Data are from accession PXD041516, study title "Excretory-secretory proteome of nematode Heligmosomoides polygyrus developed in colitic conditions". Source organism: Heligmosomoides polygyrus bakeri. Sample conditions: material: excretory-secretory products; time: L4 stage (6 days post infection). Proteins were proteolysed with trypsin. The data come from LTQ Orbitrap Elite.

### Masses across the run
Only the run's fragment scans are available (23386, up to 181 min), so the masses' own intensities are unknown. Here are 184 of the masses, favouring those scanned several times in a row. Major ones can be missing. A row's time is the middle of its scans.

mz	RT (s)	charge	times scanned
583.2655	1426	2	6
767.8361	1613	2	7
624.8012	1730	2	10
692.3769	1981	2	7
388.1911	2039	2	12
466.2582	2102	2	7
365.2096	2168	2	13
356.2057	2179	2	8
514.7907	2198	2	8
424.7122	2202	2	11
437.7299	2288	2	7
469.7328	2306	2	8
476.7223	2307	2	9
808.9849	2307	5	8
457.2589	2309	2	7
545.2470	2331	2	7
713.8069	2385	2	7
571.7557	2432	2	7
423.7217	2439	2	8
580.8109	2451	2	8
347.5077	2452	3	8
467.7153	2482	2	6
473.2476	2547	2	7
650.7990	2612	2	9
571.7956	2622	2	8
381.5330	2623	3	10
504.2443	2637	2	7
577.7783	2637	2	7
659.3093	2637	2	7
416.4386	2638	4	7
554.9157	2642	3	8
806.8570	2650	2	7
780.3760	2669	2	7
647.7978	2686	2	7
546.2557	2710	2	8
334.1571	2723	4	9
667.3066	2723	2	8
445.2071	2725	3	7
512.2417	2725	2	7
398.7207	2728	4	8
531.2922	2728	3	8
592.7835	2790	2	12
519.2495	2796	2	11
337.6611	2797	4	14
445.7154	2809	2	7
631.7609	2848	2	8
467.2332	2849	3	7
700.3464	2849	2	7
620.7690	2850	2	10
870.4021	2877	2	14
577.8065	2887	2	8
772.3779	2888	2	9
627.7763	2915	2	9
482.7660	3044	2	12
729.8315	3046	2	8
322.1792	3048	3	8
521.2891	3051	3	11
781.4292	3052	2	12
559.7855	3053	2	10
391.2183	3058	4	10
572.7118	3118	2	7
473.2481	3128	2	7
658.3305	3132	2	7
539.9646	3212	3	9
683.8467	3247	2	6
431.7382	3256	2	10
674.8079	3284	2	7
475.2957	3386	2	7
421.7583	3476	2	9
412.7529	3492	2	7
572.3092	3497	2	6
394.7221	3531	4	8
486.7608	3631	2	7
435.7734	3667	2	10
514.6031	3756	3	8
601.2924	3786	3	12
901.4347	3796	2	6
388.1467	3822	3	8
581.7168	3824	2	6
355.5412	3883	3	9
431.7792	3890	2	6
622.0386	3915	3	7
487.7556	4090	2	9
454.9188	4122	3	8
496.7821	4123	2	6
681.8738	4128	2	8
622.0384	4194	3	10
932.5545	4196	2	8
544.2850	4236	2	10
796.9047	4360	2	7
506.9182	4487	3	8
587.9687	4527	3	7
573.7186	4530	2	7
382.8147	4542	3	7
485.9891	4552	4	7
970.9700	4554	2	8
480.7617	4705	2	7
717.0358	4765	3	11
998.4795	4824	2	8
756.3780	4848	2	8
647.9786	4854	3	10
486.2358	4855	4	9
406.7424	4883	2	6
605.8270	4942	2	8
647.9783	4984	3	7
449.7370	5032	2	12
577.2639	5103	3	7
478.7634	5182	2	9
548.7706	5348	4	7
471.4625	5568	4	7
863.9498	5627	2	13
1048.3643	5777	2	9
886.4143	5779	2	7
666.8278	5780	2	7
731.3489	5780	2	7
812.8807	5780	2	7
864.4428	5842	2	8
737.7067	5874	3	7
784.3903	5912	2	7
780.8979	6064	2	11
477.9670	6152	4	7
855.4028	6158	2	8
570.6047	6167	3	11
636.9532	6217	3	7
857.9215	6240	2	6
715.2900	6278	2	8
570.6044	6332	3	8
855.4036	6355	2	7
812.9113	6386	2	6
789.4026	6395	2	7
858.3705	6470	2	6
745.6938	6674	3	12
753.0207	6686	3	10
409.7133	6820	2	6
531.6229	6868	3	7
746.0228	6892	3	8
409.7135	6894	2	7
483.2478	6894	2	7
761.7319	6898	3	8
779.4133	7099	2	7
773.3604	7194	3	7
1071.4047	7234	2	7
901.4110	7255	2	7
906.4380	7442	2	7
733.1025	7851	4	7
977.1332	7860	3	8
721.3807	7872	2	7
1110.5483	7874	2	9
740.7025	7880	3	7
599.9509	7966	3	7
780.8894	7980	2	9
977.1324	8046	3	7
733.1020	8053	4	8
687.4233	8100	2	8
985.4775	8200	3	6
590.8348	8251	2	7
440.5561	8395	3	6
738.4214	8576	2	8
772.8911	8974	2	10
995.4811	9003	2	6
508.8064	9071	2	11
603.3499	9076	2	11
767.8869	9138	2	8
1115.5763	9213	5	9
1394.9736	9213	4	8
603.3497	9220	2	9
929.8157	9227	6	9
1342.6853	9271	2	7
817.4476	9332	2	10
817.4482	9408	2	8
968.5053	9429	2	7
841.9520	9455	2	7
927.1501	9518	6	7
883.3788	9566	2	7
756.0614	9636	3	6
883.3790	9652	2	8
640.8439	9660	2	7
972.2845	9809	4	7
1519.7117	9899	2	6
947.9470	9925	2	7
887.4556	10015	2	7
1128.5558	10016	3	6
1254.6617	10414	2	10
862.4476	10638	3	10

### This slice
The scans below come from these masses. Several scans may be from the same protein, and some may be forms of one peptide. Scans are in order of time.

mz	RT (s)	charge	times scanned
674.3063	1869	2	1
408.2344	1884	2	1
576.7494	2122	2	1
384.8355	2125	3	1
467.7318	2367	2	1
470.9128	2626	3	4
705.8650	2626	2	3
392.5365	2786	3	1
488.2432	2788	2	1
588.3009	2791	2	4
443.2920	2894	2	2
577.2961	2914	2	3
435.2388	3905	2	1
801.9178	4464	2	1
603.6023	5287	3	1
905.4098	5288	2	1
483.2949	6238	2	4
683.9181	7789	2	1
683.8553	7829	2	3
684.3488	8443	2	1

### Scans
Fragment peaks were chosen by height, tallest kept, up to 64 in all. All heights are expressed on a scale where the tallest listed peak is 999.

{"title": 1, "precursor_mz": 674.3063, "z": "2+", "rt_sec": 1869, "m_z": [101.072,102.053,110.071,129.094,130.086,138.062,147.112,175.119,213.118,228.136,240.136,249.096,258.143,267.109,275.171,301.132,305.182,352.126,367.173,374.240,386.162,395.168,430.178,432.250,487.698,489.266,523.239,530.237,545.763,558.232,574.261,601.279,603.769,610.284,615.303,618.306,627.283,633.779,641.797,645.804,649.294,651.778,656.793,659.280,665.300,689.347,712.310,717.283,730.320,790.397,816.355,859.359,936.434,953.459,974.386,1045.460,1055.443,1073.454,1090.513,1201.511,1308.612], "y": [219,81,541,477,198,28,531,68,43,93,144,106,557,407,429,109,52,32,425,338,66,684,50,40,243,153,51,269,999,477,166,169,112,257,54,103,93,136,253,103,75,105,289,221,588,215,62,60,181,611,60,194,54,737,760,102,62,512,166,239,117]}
Call: GAEHYTAEDVQK (0.90)
Protein: GLOBIN domain-containing protein (A0A8L8KT65)
Explained peaks: y9++ = 545.763, b9 = 974.386, y8 = 953.459, b4 = 395.168, y7 = 790.397, precursor-H2O++ = 665.300, y2-NH3 = 258.143, imm. H = 110.071, y1 = 147.112, b10 = 1073.454, b5 = 558.232, y2 = 275.171, a4 = 367.173, internal-EH = 267.109, y3 = 374.240, a5 = 530.237, y10++ = 610.284, b9++ = 487.698, b11 = 1201.511, b6 = 659.280, a2 = 101.072, y6 = 689.347, y1-NH3 = 130.086, b8 = 859.359, b7 = 730.320, y5-NH3 = 601.279, y9 = 1090.513, y4 = 489.266, internal-HY = 301.132, y11++ = 645.804, y5 = 618.306, a10 = 1045.460, internal-VQ = 228.136, b10-H2O = 1055.443, b7-H2O = 712.310, y8-NH3 = 936.434, b8++ = 430.178

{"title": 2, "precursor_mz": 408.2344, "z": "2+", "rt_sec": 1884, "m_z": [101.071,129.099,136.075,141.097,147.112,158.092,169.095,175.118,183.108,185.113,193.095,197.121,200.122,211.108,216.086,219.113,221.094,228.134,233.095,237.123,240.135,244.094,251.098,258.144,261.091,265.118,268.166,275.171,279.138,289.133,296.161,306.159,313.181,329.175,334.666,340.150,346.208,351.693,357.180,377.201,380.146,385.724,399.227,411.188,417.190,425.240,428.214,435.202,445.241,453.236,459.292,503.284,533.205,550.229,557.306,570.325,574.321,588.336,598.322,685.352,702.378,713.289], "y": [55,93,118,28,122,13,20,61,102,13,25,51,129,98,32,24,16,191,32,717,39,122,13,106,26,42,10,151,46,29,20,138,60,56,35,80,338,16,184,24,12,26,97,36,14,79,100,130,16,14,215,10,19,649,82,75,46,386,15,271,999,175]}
Call: INELAQK (0.95)
Protein: DUF148 domain-containing protein (A0A183F1W0)
Explained peaks: y6 = 702.378, y5 = 588.336, y3 = 346.208, y6-NH3 = 685.352, y4 = 459.292, b2 = 228.134, b3 = 357.180, y2 = 275.171, y1 = 147.112, internal-NE = 244.094, y2-NH3 = 258.144, internal-NELA = 428.214, b2-NH3 = 211.108, precursor-H2O++ = 399.227, b3-NH3 = 340.150, y5-H2O = 570.325, imm. Q = 101.071, y6++ = 351.693, b4-NH3 = 453.236

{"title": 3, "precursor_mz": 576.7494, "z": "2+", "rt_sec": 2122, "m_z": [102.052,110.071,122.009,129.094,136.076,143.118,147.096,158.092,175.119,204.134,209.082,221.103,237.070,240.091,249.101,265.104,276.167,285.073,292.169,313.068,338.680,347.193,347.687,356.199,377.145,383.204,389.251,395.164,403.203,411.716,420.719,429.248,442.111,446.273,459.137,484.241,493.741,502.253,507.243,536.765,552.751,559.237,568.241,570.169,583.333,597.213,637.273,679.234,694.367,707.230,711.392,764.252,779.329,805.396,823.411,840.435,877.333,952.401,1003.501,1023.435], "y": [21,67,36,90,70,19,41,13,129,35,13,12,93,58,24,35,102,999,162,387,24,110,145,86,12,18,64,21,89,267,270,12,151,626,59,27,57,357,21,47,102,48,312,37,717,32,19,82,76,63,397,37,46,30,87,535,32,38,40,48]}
Call: C(mmts)YEQHGLTR (0.99)
Protein: DUF148 domain-containing protein (A0A183F1W0)
Explained peaks: a2 = 285.073, y5 = 583.333, y4 = 446.273, y7 = 840.435, y6 = 711.392, b2 = 313.068, y8++ = 502.253, precursor-NH3++ = 568.241, y7++ = 420.719, y7-H2O++ = 411.716, y5++ = 292.169, b3 = 442.111, y6-NH3++ = 347.687, y1 = 175.119, y6-H2O++ = 347.193, y2 = 276.167, y7-NH3 = 823.411, y6++ = 356.199, a5 = 679.234, y6-NH3 = 694.367, imm. Y = 136.076, imm. H = 110.071, y3 = 389.251, b5 = 707.230, y8-NH3++ = 493.741, y8 = 1003.501, b6 = 764.252, b4 = 570.169, a1 = 122.009, b7 = 877.333, y1-NH3 = 158.092, y4-NH3 = 429.248

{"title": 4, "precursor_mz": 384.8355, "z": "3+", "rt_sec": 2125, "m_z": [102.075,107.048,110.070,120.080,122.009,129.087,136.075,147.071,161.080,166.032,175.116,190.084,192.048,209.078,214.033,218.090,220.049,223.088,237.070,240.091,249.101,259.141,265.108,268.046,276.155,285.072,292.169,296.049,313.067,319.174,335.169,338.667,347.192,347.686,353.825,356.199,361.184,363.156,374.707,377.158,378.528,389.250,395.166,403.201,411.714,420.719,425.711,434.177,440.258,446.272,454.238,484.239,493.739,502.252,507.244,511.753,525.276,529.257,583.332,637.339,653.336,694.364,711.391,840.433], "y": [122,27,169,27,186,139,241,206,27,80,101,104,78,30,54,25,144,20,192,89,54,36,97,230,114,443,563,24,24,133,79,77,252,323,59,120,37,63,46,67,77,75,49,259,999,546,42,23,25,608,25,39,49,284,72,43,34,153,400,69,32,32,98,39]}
The same neutral mass as scan 3, at another charge and at about the same time. Shared peaks include scan 3's y4, y5, y5++, y6, y6++, y7, y7++ and y8++.
Call: C(mmts)YEQHGLTR (0.99)
Protein: DUF148 domain-containing protein (A0A183F1W0)
Explained peaks: y7-H2O++ = 411.714, y4 = 446.272, y5++ = 292.169, y7++ = 420.719, a2 = 285.072, y5 = 583.332, y6-NH3++ = 347.686, y8++ = 502.252, y6-H2O++ = 347.192, imm. Y = 136.075, a1 = 122.009, imm. H = 110.070, y6++ = 356.199, y6 = 711.391, y8+++ = 335.169, y3 = 389.250, internal-EQH-H2O = 377.158, internal-EQH = 395.166, y8-NH3++ = 493.739, y7 = 840.433, y2-NH3 = 259.141, y6-NH3 = 694.364, b2 = 313.067

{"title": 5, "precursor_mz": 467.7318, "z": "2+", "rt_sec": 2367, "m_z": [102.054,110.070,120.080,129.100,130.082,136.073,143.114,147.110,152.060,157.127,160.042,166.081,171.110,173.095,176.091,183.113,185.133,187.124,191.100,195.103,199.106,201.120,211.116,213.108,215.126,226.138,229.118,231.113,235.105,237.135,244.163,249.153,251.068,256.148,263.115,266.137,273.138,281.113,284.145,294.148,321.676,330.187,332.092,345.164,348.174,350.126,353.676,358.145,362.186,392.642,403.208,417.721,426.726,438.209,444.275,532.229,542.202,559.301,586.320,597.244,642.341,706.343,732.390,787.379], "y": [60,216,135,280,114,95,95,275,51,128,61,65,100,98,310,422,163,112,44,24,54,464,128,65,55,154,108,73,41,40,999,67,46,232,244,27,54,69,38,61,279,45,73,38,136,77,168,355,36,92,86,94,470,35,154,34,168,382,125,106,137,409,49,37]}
Call: EVM(ox)DSLPK (0.98)
Protein: DUF148 domain-containing protein (A0A183F1W0)
Explained peaks: y2 = 244.163, a2 = 201.120, y6 = 706.343, y5 = 559.301, b3-H2O = 358.145, y1-H2O = 129.100, y6-CH4SO++ = 321.676, y6++ = 353.676, y4 = 444.275, y6-CH4SO = 642.341, b2 = 229.118, y7++ = 403.208, a1 = 102.054, y6-NH3++ = 345.164

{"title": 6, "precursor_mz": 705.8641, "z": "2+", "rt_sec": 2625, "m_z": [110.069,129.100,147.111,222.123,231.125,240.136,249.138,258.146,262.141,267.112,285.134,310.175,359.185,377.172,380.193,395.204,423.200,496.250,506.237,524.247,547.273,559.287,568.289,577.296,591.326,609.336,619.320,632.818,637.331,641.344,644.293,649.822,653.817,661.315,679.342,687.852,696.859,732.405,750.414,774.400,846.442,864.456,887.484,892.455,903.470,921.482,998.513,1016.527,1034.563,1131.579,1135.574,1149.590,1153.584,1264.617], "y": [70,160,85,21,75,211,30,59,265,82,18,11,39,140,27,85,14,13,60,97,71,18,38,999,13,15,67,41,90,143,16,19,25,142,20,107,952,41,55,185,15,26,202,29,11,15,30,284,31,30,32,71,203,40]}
Call: EKHEIINGLDDK (0.99)
Protein: DUF148 domain-containing protein (A0A183F1W0)
Explained peaks: y10++ = 577.296, precursor-H2O++ = 696.859, y9 = 1016.527, y2 = 262.141, b2-H2O = 240.136, y10 = 1153.584, y8 = 887.484, y7 = 774.400, y11++ = 641.344, y6 = 661.315, b4 = 524.247, b5 = 637.331, y1 = 147.111, b3 = 395.204, internal-HE = 267.112, y5 = 547.273, b10 = 1149.590, imm. H = 110.069, b5-H2O = 619.320, b4-H2O = 506.237, b2 = 258.146, b6 = 750.414, b6-H2O = 732.405, b11++ = 632.818, b11 = 1264.617, y10-H2O++ = 568.289, y10-H2O = 1135.574, b9 = 1034.563, b10-H2O = 1131.579, y9-H2O = 998.513, internal-HEI = 380.193, b7 = 864.456, y6-NH3 = 644.293, a5 = 609.336, b7-H2O = 846.442, b8 = 921.482, a4 = 496.250, b8-H2O = 903.470

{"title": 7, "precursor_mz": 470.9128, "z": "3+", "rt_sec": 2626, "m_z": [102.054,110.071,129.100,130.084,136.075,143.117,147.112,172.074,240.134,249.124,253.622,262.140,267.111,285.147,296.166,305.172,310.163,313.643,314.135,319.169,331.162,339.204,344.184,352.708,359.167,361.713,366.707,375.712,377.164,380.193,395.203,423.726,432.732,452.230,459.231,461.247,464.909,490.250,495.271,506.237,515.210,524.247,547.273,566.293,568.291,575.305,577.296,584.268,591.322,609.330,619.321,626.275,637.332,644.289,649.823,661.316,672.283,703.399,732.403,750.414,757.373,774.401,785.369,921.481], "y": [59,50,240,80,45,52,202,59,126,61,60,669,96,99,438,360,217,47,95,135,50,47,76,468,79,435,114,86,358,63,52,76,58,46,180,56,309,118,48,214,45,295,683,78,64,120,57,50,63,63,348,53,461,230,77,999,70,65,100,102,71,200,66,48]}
Same neutral mass as scan 6, in a different charge state and at about the same time. Shared peaks include that scan's b6, b8, y1, y2, y5, y6, y7 and y10++.
Call: EKHEIINGLDDK (0.99)
Protein: DUF148 domain-containing protein (A0A183F1W0)
Explained peaks: y6 = 661.316, y5 = 547.273, y2 = 262.140, b5 = 637.332, y3 = 377.164, b5-H2O = 619.321, precursor-H2O+++ = 464.909, b4 = 524.247, y6-NH3 = 644.289, b5-H2O++ = 310.163, b4-H2O = 506.237, y1 = 147.112, y7 = 774.401, b5++ = 319.169, b2-H2O = 240.134, b10++ = 575.305, y4 = 490.250, b6-H2O++ = 366.707, b6 = 750.414, b6-H2O = 732.403, internal-HE = 267.111, b6++ = 375.712, y1-NH3 = 130.084, b10-H2O++ = 566.293, b7-H2O++ = 423.726, y7-NH3 = 757.373, y10-H2O++ = 568.291, internal-HEI = 380.193, b4-H2O++ = 253.622, internal-NG = 172.074, a1 = 102.054, b7++ = 432.732, y10++ = 577.296, b8++ = 461.247, b3 = 395.203, y6++ = 331.162, imm. H = 110.071, b8 = 921.481

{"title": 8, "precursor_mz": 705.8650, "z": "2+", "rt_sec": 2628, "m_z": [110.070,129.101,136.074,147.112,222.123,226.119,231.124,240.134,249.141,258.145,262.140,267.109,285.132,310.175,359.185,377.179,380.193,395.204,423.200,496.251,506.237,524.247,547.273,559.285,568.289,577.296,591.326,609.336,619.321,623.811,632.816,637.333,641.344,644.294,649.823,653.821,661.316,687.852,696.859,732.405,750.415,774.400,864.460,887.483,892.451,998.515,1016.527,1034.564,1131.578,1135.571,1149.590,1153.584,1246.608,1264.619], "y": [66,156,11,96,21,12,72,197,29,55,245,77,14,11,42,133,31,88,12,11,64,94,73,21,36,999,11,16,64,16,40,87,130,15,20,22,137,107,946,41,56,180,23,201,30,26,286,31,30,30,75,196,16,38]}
Same neutral mass as scan 7, in a different charge state and at about the same time. Recurring here: that scan's b5, b6, y1, y2, y5, y6, y7 and y10++.
Call: EKHEIINGLDDK (0.99)
Protein: DUF148 domain-containing protein (A0A183F1W0)
Explained peaks: y10++ = 577.296, precursor-H2O++ = 696.859, y9 = 1016.527, y2 = 262.140, y8 = 887.483, b2-H2O = 240.134, y10 = 1153.584, y7 = 774.400, y1-H2O = 129.101, y6 = 661.316, y11++ = 641.344, y1 = 147.112, b4 = 524.247, b3 = 395.204, b5 = 637.333, internal-HE = 267.109, b10 = 1149.590, y5 = 547.273, imm. H = 110.070, b5-H2O = 619.321, b4-H2O = 506.237, b6 = 750.415, b2 = 258.145, b6-H2O = 732.405, b11++ = 632.816, b11 = 1264.619, y10-H2O++ = 568.289, b9 = 1034.564, internal-HEI = 380.193, y10-H2O = 1135.571, b10-H2O = 1131.578, y9-H2O = 998.515, b7 = 864.460, a5 = 609.336, b11-H2O = 1246.608, b11-H2O++ = 623.811, y6-NH3 = 644.294, a4 = 496.251

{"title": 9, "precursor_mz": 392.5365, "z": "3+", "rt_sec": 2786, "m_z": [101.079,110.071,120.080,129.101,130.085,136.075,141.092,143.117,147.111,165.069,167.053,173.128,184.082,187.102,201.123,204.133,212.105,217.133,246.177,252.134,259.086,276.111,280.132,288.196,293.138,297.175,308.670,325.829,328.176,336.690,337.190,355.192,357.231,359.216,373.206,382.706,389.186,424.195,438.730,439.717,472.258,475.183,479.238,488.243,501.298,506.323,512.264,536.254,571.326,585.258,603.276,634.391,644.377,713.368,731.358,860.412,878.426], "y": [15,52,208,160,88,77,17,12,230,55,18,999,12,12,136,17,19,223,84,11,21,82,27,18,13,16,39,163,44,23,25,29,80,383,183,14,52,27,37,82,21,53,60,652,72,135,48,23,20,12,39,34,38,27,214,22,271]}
Call: SIPFDDKPEK (0.99)
Protein: DUF148 domain-containing protein (A0A183F1W0)
Explained peaks: a2 = 173.128, y8++ = 488.243, y7 = 878.426, y1 = 147.111, y6 = 731.358, imm. F = 120.080, y3 = 373.206, y8+++ = 325.829, y1-H2O = 129.101, b2 = 201.123, y1-NH3 = 130.085, y7++ = 439.717, y4 = 501.298, y8-H2O++ = 479.238, internal-PFDD = 475.183, internal-PFDDK = 603.276, y5++ = 308.670, y7-H2O = 860.412

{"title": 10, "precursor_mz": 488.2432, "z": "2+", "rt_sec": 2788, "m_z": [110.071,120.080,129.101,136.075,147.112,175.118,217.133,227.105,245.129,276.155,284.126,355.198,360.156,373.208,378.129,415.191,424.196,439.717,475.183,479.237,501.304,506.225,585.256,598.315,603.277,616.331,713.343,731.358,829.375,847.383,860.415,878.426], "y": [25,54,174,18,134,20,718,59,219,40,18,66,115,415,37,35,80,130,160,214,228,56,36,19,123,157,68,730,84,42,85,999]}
Against scan 9, the neutral mass is about 200.12 Da lighter. Shared peaks include that scan's y1, y3, y4, y6, y7 and y7++.
Call: PFDDKPEK (0.99)
Protein: DUF148 domain-containing protein (A0A183F1W0)
Explained peaks: y7 = 878.426, y6 = 731.358, a2 = 217.133, y3 = 373.208, y4 = 501.304, b2 = 245.129, precursor-H2O++ = 479.237, y1-H2O = 129.101, b4 = 475.183, y5 = 616.331, y1 = 147.112, y7++ = 439.717, b5 = 603.277, b3 = 360.156, y7-H2O = 860.415, b7 = 829.375, y6-H2O = 713.343, y3-H2O = 355.198, internal-PE = 227.105, internal-FDDK = 506.225, imm. F = 120.080, y2 = 276.155, internal-FDD = 378.129, b7++ = 415.191, y5-H2O = 598.315

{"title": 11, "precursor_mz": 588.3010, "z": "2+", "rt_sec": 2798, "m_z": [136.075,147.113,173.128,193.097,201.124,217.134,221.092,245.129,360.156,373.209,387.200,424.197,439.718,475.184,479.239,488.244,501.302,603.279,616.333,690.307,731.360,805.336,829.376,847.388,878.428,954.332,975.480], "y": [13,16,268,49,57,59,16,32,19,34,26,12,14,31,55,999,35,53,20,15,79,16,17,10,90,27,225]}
Same neutral mass as scan 9, at another charge and at about the same time. The peaks in common include scan 9's b2, y1, y3, y4, y6, y7, y7++ and y8++.
Call: SIPFDDKPEK (0.99)
Protein: DUF148 domain-containing protein (A0A183F1W0)
Explained peaks: y8++ = 488.244, a2 = 173.128, y8 = 975.480, y7 = 878.428, y6 = 731.360, internal-PF-CO = 217.134, b2 = 201.124, y8-H2O++ = 479.239, internal-PFDDK = 603.279, y4 = 501.302, y3 = 373.209, internal-PF = 245.129, internal-PFDD = 475.184, y5 = 616.333, internal-PFD = 360.156, y1 = 147.113, y7++ = 439.718

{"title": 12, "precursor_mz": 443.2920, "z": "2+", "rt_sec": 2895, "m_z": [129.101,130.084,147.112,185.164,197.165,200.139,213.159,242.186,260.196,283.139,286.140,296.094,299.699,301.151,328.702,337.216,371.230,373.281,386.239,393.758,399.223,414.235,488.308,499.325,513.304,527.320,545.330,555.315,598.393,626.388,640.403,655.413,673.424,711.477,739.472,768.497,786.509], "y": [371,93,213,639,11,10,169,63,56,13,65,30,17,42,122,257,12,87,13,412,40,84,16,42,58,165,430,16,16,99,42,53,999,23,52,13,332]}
Call: VLKGDLLK (0.99)
Protein: DUF148 domain-containing protein (A0A183F1W0)
Explained peaks: y6 = 673.424, a2 = 185.164, y5 = 545.330, y7++ = 393.758, y1-H2O = 129.101, y7 = 786.509, y6++ = 337.216, y1 = 147.112, b2 = 213.159, y5-H2O = 527.320, y6-NH3++ = 328.702, b6 = 626.388, y1-NH3 = 130.084, y3 = 373.281, internal-LKGD = 414.235, internal-GDL = 286.140, y2-H2O = 242.186, b5 = 513.304, y2 = 260.196, y6-H2O = 655.413, b7 = 739.472, internal-KGD = 301.151, internal-GDLL = 399.223, a7 = 711.477, a6 = 598.393, y4 = 488.308, y7-H2O = 768.497

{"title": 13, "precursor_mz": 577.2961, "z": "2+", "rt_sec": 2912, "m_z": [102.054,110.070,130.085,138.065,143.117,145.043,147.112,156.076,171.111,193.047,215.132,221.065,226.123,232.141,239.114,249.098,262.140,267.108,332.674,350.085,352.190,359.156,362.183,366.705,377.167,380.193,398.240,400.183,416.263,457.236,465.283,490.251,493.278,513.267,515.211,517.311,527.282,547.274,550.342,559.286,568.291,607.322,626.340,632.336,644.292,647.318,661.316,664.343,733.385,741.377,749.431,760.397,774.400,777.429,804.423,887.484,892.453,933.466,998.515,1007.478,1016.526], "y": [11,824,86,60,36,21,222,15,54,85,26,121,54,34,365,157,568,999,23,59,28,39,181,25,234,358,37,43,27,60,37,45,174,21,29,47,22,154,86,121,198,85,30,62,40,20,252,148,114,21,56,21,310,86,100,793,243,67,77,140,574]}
Against scan 6, this peptide measures about 257.14 Da lighter. The peaks in common include that scan's y1, y2, y5, y6, y7, y8 and y9. Moved by the same mass: scan 6's b4 to 267.108 (b2 here), b5 to 380.193 (b3 here), b6 to 493.278 (b4 here), b7 to 607.322 (b5 here), b8 to 664.343 (b6 here).
Call: HEIINGLDDK (0.99)
Protein: DUF148 domain-containing protein (A0A183F1W0)
Explained peaks: b2 = 267.108, imm. H = 110.070, y8 = 887.484, y9 = 1016.526, y2 = 262.140, a2 = 239.114, b3 = 380.193, y7 = 774.400, y6 = 661.316, b8 = 892.453, y3 = 377.167, y1 = 147.112, precursor-H2O++ = 568.291, b3-H2O = 362.183, b4 = 493.278, b2-H2O = 249.098, y5 = 547.274, b6 = 664.343, b9 = 1007.478, b7 = 777.429, y1-NH3 = 130.085, b5 = 607.322, y9-H2O = 998.515, a7 = 749.431, internal-GL = 171.111, y4 = 490.251, internal-NGLD = 400.183, y6-NH3 = 644.292, y3-H2O = 359.156, a4 = 465.283, internal-IING = 398.240, internal-GL-CO = 143.117, b6++ = 332.674, b7-NH3 = 760.397, b6-NH3 = 647.318, imm. E = 102.054

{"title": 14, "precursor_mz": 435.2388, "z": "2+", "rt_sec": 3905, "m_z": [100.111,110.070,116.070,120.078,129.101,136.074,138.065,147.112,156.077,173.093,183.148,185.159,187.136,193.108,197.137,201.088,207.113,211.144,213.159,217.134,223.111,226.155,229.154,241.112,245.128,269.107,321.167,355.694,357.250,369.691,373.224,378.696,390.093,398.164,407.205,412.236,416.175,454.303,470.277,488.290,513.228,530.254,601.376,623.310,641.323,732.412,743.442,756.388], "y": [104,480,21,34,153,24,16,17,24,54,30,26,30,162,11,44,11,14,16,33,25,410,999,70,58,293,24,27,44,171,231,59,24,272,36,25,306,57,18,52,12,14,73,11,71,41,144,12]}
Call: HMFPKPL (0.99)
Protein: DUF148 domain-containing protein (A0A183F1W0)
Explained peaks: y2 = 229.154, imm. H = 110.070, internal-PK = 226.155, b3 = 416.175, b2 = 269.107, b3-H2O = 398.164, internal-FPK = 373.224, b6++ = 369.691, y5 = 601.376, b5 = 641.323, a2 = 241.112, internal-FP = 245.128, y4 = 454.303, y3 = 357.250, y6 = 732.412, imm. F = 120.078, internal-FP-CO = 217.134, b5++ = 321.167, internal-FPKP = 470.277, y2-H2O = 211.144, b4 = 513.228, b5-H2O = 623.310

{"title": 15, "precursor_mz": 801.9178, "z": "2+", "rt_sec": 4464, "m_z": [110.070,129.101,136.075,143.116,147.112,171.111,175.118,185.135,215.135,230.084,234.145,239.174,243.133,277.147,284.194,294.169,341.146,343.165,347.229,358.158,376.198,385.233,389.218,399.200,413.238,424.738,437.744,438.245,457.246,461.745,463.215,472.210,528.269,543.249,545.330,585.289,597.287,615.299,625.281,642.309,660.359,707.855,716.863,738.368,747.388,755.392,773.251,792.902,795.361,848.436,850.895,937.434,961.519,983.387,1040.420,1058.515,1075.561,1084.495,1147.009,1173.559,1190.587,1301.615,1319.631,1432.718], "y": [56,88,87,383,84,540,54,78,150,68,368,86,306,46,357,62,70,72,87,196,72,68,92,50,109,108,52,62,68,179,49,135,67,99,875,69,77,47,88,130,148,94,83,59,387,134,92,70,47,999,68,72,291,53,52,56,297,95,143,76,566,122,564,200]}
Call: AVIEDNLTSDPTISK (0.99)
Protein: Ground-like domain-containing protein (HPBE_LOCUS25409, A0A183GRU0)
Explained peaks: y8 = 848.436, y5 = 545.330, y11 = 1190.587, y12 = 1319.631, b2 = 171.111, y7 = 747.388, a2 = 143.116, y2 = 234.145, b3 = 284.194, internal-IE = 243.133, y10 = 1075.561, y9 = 961.519, y13 = 1432.718, internal-IED = 358.158, y6 = 660.359, b7 = 755.392, b6 = 642.309, y12-H2O = 1301.615, b4 = 413.238, y13-H2O++ = 707.855, y1-H2O = 129.101, b6-NH3 = 625.281, y3 = 347.229, y1 = 147.112, y13++ = 716.863, y11-NH3 = 1173.559, precursor-H2O++ = 792.902, b5 = 528.269, b7-NH3 = 738.368

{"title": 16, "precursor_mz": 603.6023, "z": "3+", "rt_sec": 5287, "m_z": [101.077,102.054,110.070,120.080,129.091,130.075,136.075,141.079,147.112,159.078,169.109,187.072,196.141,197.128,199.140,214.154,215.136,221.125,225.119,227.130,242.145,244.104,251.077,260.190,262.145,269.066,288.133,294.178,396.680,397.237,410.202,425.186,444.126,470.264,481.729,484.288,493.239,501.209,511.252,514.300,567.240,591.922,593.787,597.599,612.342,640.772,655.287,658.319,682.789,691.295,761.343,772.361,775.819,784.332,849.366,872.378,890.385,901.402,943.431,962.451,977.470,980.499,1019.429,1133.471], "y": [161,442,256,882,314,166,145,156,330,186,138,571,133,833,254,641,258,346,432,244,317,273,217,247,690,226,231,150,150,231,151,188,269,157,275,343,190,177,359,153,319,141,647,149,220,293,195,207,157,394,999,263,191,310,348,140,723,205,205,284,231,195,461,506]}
Call: QLGETFNEEC(mmts)QSHLK (0.99)
Protein: GLOBIN domain-containing protein (A0A8L8KT65)
Explained peaks: y6 = 761.343, imm. F = 120.080, y7 = 890.385, a2 = 214.154, internal-GE = 187.072, y9 = 1133.471, y8 = 1019.429, imm. E = 102.054, y11++ = 691.295, b5-H2O = 511.252, y4 = 484.288, y1 = 147.112, y9++ = 567.240, y13++ = 784.332, y10++ = 640.772, b7-H2O = 772.361, imm. H = 110.070, y5 = 612.342, b6-H2O = 658.319, b8-H2O = 901.402, y13-NH3++ = 775.819, y8-H2O++ = 501.209, y11-NH3++ = 682.789, b4-H2O = 410.202, precursor-H2O+++ = 597.599, y7-H2O = 872.378

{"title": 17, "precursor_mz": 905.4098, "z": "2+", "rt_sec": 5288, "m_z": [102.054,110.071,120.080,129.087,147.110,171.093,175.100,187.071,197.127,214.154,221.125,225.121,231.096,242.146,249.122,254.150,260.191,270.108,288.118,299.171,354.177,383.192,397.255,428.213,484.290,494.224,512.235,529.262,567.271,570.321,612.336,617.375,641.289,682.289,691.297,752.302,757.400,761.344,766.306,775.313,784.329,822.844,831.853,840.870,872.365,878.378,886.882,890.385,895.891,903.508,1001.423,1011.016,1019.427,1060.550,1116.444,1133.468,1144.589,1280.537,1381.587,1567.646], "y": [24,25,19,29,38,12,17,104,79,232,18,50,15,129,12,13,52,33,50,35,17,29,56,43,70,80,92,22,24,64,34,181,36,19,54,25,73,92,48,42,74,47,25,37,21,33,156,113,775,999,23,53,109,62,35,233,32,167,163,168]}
Call: QLGETFNEEC(mmts)QSHLK selected as M+1 (0.90)
Protein: GLOBIN domain-containing protein (A0A8L8KT65)
Explained peaks: precursor-H2O++ = 895.891, y9 = 1133.468, a2 = 214.154, y13 = 1567.646, y10 = 1280.537, y11 = 1381.587, b2 = 242.146, y7 = 890.385, y8 = 1019.427, internal-GE = 187.071, y6 = 761.344, b5-NH3 = 512.235, y13++ = 784.329, y4 = 484.290, y3 = 397.255, y11++ = 691.297, internal-GET = 288.118, b2-NH3 = 225.121, b13-H2O++ = 766.306, b14-H2O++ = 822.844, b4 = 428.213, y14++ = 840.870, b3 = 299.171, y9-NH3 = 1116.444, internal-GET-H2O = 270.108, b14++ = 831.853, imm. H = 110.071, imm. E = 102.054, y8-H2O = 1001.423, b5 = 529.262, y11-H2O++ = 682.289, imm. F = 120.080, internal-ET = 231.096, internal-TF = 249.122

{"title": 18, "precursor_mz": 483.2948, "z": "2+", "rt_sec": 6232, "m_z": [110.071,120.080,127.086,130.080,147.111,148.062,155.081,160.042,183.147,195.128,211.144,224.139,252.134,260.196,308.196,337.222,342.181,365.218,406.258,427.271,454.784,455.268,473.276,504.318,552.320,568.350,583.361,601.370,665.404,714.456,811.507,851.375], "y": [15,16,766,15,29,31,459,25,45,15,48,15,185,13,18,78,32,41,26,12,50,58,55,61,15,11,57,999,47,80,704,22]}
Call: GPPLPPFLK (0.99)
Protein: DUF148 domain-containing protein (A0A183F1W0)
Explained peaks: y5 = 601.370, a2 = 127.086, y7 = 811.507, b2 = 155.081, b3 = 252.134, y6 = 714.456, a4 = 337.222, y4 = 504.318, internal-LPPF = 455.268, y8++ = 454.784, internal-PL = 211.144, internal-PLPPFL = 665.404, b4 = 365.218, internal-PPF = 342.181, y1 = 147.111, y7++ = 406.258, internal-PPL = 308.196, imm. F = 120.080, internal-PLPPF = 552.320, a3 = 224.139, y2 = 260.196

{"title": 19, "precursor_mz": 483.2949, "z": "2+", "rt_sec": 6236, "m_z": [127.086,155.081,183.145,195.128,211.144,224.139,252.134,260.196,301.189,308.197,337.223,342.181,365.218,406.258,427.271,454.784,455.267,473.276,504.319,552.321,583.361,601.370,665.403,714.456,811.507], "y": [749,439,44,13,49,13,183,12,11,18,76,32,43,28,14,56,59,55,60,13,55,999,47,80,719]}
Same precursor as scan 18 and at about the same time. Shared peaks include that scan's b4, y2, y4, y5, y6, y7, y7++ and y8++.
Call: GPPLPPFLK (0.99)
Protein: DUF148 domain-containing protein (A0A183F1W0)
Explained peaks: y5 = 601.370, a2 = 127.086, y7 = 811.507, b2 = 155.081, b3 = 252.134, y6 = 714.456, a4 = 337.223, y4 = 504.319, internal-LPPF = 455.267, y8++ = 454.784, internal-PL = 211.144, internal-PLPPFL = 665.403, b4 = 365.218, internal-PPF = 342.181, y7++ = 406.258, internal-PPL = 308.197, a3 = 224.139, internal-PLPPF = 552.321, y2 = 260.196, y5++ = 301.189

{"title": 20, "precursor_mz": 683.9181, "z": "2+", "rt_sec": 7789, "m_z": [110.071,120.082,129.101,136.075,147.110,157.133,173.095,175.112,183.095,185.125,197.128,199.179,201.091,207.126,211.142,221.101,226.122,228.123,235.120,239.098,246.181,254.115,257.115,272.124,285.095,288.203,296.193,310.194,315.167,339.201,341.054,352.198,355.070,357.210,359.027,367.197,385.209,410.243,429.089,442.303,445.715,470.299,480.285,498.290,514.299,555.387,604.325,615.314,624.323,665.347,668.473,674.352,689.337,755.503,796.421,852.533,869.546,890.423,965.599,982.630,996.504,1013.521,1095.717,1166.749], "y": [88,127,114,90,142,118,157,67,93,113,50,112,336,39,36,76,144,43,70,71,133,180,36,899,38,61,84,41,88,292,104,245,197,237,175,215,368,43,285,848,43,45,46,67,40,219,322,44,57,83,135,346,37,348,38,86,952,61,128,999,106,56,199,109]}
Call: EAAILNSILPVVK (0.99)
Protein: Protein phosphatase PP2A regulatory subunit A (HPBE_LOCUS13453, A0A183FXY0)
Explained peaks: y9 = 982.630, y8 = 869.546, b3 = 272.124, y4 = 442.303, b4 = 385.209, y7 = 755.503, y5 = 555.387, b4-H2O = 367.197, y10 = 1095.717, b3-H2O = 254.115, a2 = 173.095, y1 = 147.110, y6 = 668.473, y2 = 246.181, y9-NH3 = 965.599, y1-H2O = 129.101, y11 = 1166.749, internal-LNS = 315.167, b5 = 498.290, internal-PV = 197.128, b5-H2O = 480.285, a5 = 470.299, internal-LP = 211.142

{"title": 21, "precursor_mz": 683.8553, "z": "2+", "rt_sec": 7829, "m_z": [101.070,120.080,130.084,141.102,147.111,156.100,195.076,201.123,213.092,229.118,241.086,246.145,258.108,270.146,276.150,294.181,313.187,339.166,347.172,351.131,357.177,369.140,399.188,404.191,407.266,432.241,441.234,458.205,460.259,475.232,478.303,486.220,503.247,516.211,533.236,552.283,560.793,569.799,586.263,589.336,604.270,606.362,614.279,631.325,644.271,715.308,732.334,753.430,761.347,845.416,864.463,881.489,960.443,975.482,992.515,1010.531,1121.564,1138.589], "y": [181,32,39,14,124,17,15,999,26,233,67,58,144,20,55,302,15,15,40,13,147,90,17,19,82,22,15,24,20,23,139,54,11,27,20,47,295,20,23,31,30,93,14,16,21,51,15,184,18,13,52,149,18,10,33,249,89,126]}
Call: DIQEQFQAIFK (0.99)
Protein: DUF148 domain-containing protein (A0A183F1W0)
Explained peaks: a2 = 201.123, y2 = 294.181, y9-H2O++ = 560.793, y8 = 1010.531, b2 = 229.118, y6 = 753.430, imm. Q = 101.070, y7 = 881.489, b3 = 357.177, internal-QE = 258.108, y4 = 478.303, y9 = 1138.589, y1 = 147.111, y5 = 606.362, y9-NH3 = 1121.564, y3 = 407.266, b4 = 486.220, y7-NH3 = 864.463, internal-FQA = 347.172, y8-H2O = 992.515, imm. F = 120.080, y5-NH3 = 589.336, internal-QFQA = 475.232, internal-QEQF = 533.236, internal-FQAI = 460.259, y9++ = 569.799, internal-QFQ = 404.191, b6 = 761.347, b8 = 960.443, internal-QAI = 313.187, b3-H2O = 339.166, b5 = 614.279

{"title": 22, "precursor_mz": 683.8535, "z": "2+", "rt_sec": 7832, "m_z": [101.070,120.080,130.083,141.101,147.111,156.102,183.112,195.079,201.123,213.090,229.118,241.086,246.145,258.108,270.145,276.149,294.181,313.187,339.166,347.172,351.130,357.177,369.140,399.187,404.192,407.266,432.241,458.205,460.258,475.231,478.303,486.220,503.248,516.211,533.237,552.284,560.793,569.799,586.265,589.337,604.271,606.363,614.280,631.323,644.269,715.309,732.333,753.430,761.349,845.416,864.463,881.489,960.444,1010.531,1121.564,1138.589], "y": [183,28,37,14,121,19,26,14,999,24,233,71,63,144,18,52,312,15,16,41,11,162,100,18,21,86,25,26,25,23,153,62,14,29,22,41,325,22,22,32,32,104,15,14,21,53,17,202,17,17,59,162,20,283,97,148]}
Same precursor as scan 21 and at about the same time. The peaks in common include that scan's y3, y4, y5, y6, y7, y8, y9 and y9++.
Call: DIQEQFQAIFK (0.99)
Protein: DUF148 domain-containing protein (A0A183F1W0)
Explained peaks: a2 = 201.123, y9-H2O++ = 560.793, y2 = 294.181, y8 = 1010.531, b2 = 229.118, y6 = 753.430, imm. Q = 101.070, y7 = 881.489, b3 = 357.177, y4 = 478.303, y9 = 1138.589, internal-QE = 258.108, y1 = 147.111, y5 = 606.363, y9-NH3 = 1121.564, y3 = 407.266, b4 = 486.220, y7-NH3 = 864.463, internal-FQA = 347.172, y5-NH3 = 589.337, imm. F = 120.080, internal-FQAI = 460.258, internal-QFQA = 475.231, y9++ = 569.799, internal-QEQF = 533.237, internal-QFQ = 404.192, b8 = 960.444, b6 = 761.349, b3-H2O = 339.166, b5 = 614.280, internal-QAI = 313.187

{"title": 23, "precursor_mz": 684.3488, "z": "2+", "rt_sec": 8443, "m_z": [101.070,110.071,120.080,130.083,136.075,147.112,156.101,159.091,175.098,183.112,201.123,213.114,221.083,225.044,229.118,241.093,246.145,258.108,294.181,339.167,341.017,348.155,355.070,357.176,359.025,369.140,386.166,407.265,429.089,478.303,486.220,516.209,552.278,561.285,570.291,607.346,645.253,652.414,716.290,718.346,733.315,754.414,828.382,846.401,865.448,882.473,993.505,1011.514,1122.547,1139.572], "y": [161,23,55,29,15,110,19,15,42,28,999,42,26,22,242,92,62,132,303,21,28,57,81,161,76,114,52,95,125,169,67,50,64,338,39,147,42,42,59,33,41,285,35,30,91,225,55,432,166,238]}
Relative to scan 21, this peptide measures about 0.99 Da heavier. Shared peaks include scan 21's b2, b3, b4, y1, y2, y3 and y4. Shifted by that mass: scan 21's y5 to 607.346, y6 to 754.414, y7 to 882.473, y8 to 1011.514, y9 to 1139.572.
Call: DIQEQFQ(deam)AIFK (0.99)
Protein: DUF148 domain-containing protein (A0A183F1W0)
Explained peaks: a2 = 201.123, y8 = 1011.514, y9-H2O++ = 561.285, y2 = 294.181, y6 = 754.414, b2 = 229.118, y9 = 1139.572, y7 = 882.473, y4 = 478.303, y9-NH3 = 1122.547, imm. Q = 101.070, b3 = 357.176, y5 = 607.346, internal-QE = 258.108, y1 = 147.112, y3 = 407.265, y7-NH3 = 865.448, b4 = 486.220, internal-FQ(deam)A = 348.155, imm. F = 120.080, y8-H2O = 993.505, internal-QEQ = 386.166, y9++ = 570.291, b3-H2O = 339.167

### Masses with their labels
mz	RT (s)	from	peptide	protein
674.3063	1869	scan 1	GAEHYTAEDVQK	GLOBIN domain-containing protein (A0A8L8KT65)
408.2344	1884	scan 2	INELAQK	DUF148 domain-containing protein (A0A183F1W0)
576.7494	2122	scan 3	C(mmts)YEQHGLTR	DUF148 domain-containing protein (A0A183F1W0)
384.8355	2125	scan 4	C(mmts)YEQHGLTR	DUF148 domain-containing protein (A0A183F1W0)
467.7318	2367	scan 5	EVM(ox)DSLPK	DUF148 domain-containing protein (A0A183F1W0)
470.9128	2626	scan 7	EKHEIINGLDDK	DUF148 domain-containing protein (A0A183F1W0)
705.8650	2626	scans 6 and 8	EKHEIINGLDDK	DUF148 domain-containing protein (A0A183F1W0)
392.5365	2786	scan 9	SIPFDDKPEK	DUF148 domain-containing protein (A0A183F1W0)
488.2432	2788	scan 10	PFDDKPEK	DUF148 domain-containing protein (A0A183F1W0)
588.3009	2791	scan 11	SIPFDDKPEK	DUF148 domain-containing protein (A0A183F1W0)
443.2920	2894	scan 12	VLKGDLLK	DUF148 domain-containing protein (A0A183F1W0)
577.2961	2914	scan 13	HEIINGLDDK	DUF148 domain-containing protein (A0A183F1W0)
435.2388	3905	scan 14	HMFPKPL	DUF148 domain-containing protein (A0A183F1W0)
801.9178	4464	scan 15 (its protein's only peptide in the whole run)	AVIEDNLTSDPTISK	Ground-like domain-containing protein (A0A183GRU0) (rests on one peptide)
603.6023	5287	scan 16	QLGETFNEEC(mmts)QSHLK	GLOBIN domain-containing protein (A0A8L8KT65)
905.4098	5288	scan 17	QLGETFNEEC(mmts)QSHLK selected as M+1	GLOBIN domain-containing protein (A0A8L8KT65)
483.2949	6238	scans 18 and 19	GPPLPPFLK	DUF148 domain-containing protein (A0A183F1W0)
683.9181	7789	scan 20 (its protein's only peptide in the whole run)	EAAILNSILPVVK	Protein phosphatase PP2A regulatory subunit A (A0A183FXY0) (rests on one peptide)
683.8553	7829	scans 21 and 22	DIQEQFQAIFK	DUF148 domain-containing protein (A0A183F1W0)
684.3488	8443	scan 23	DIQEQFQ(deam)AIFK	DUF148 domain-containing protein (A0A183F1W0)

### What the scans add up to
- Scans 1, 16 and 17: 2 peptides of GLOBIN domain-containing protein (A0A8L8KT65). These scans cover residues 45-56 and 132-146 of its 153 residues.
- Scans 2, 3, 4, 5, 6, 7, 8, 9, 10, 11, 12, 13, 14, 18, 19, 21, 22 and 23: 11 peptides of DUF148 domain-containing protein (A0A183F1W0). These scans cover residues 29-45, 54-62, 67-77, 80-104, 138-149 and 162-168 of its 168 residues.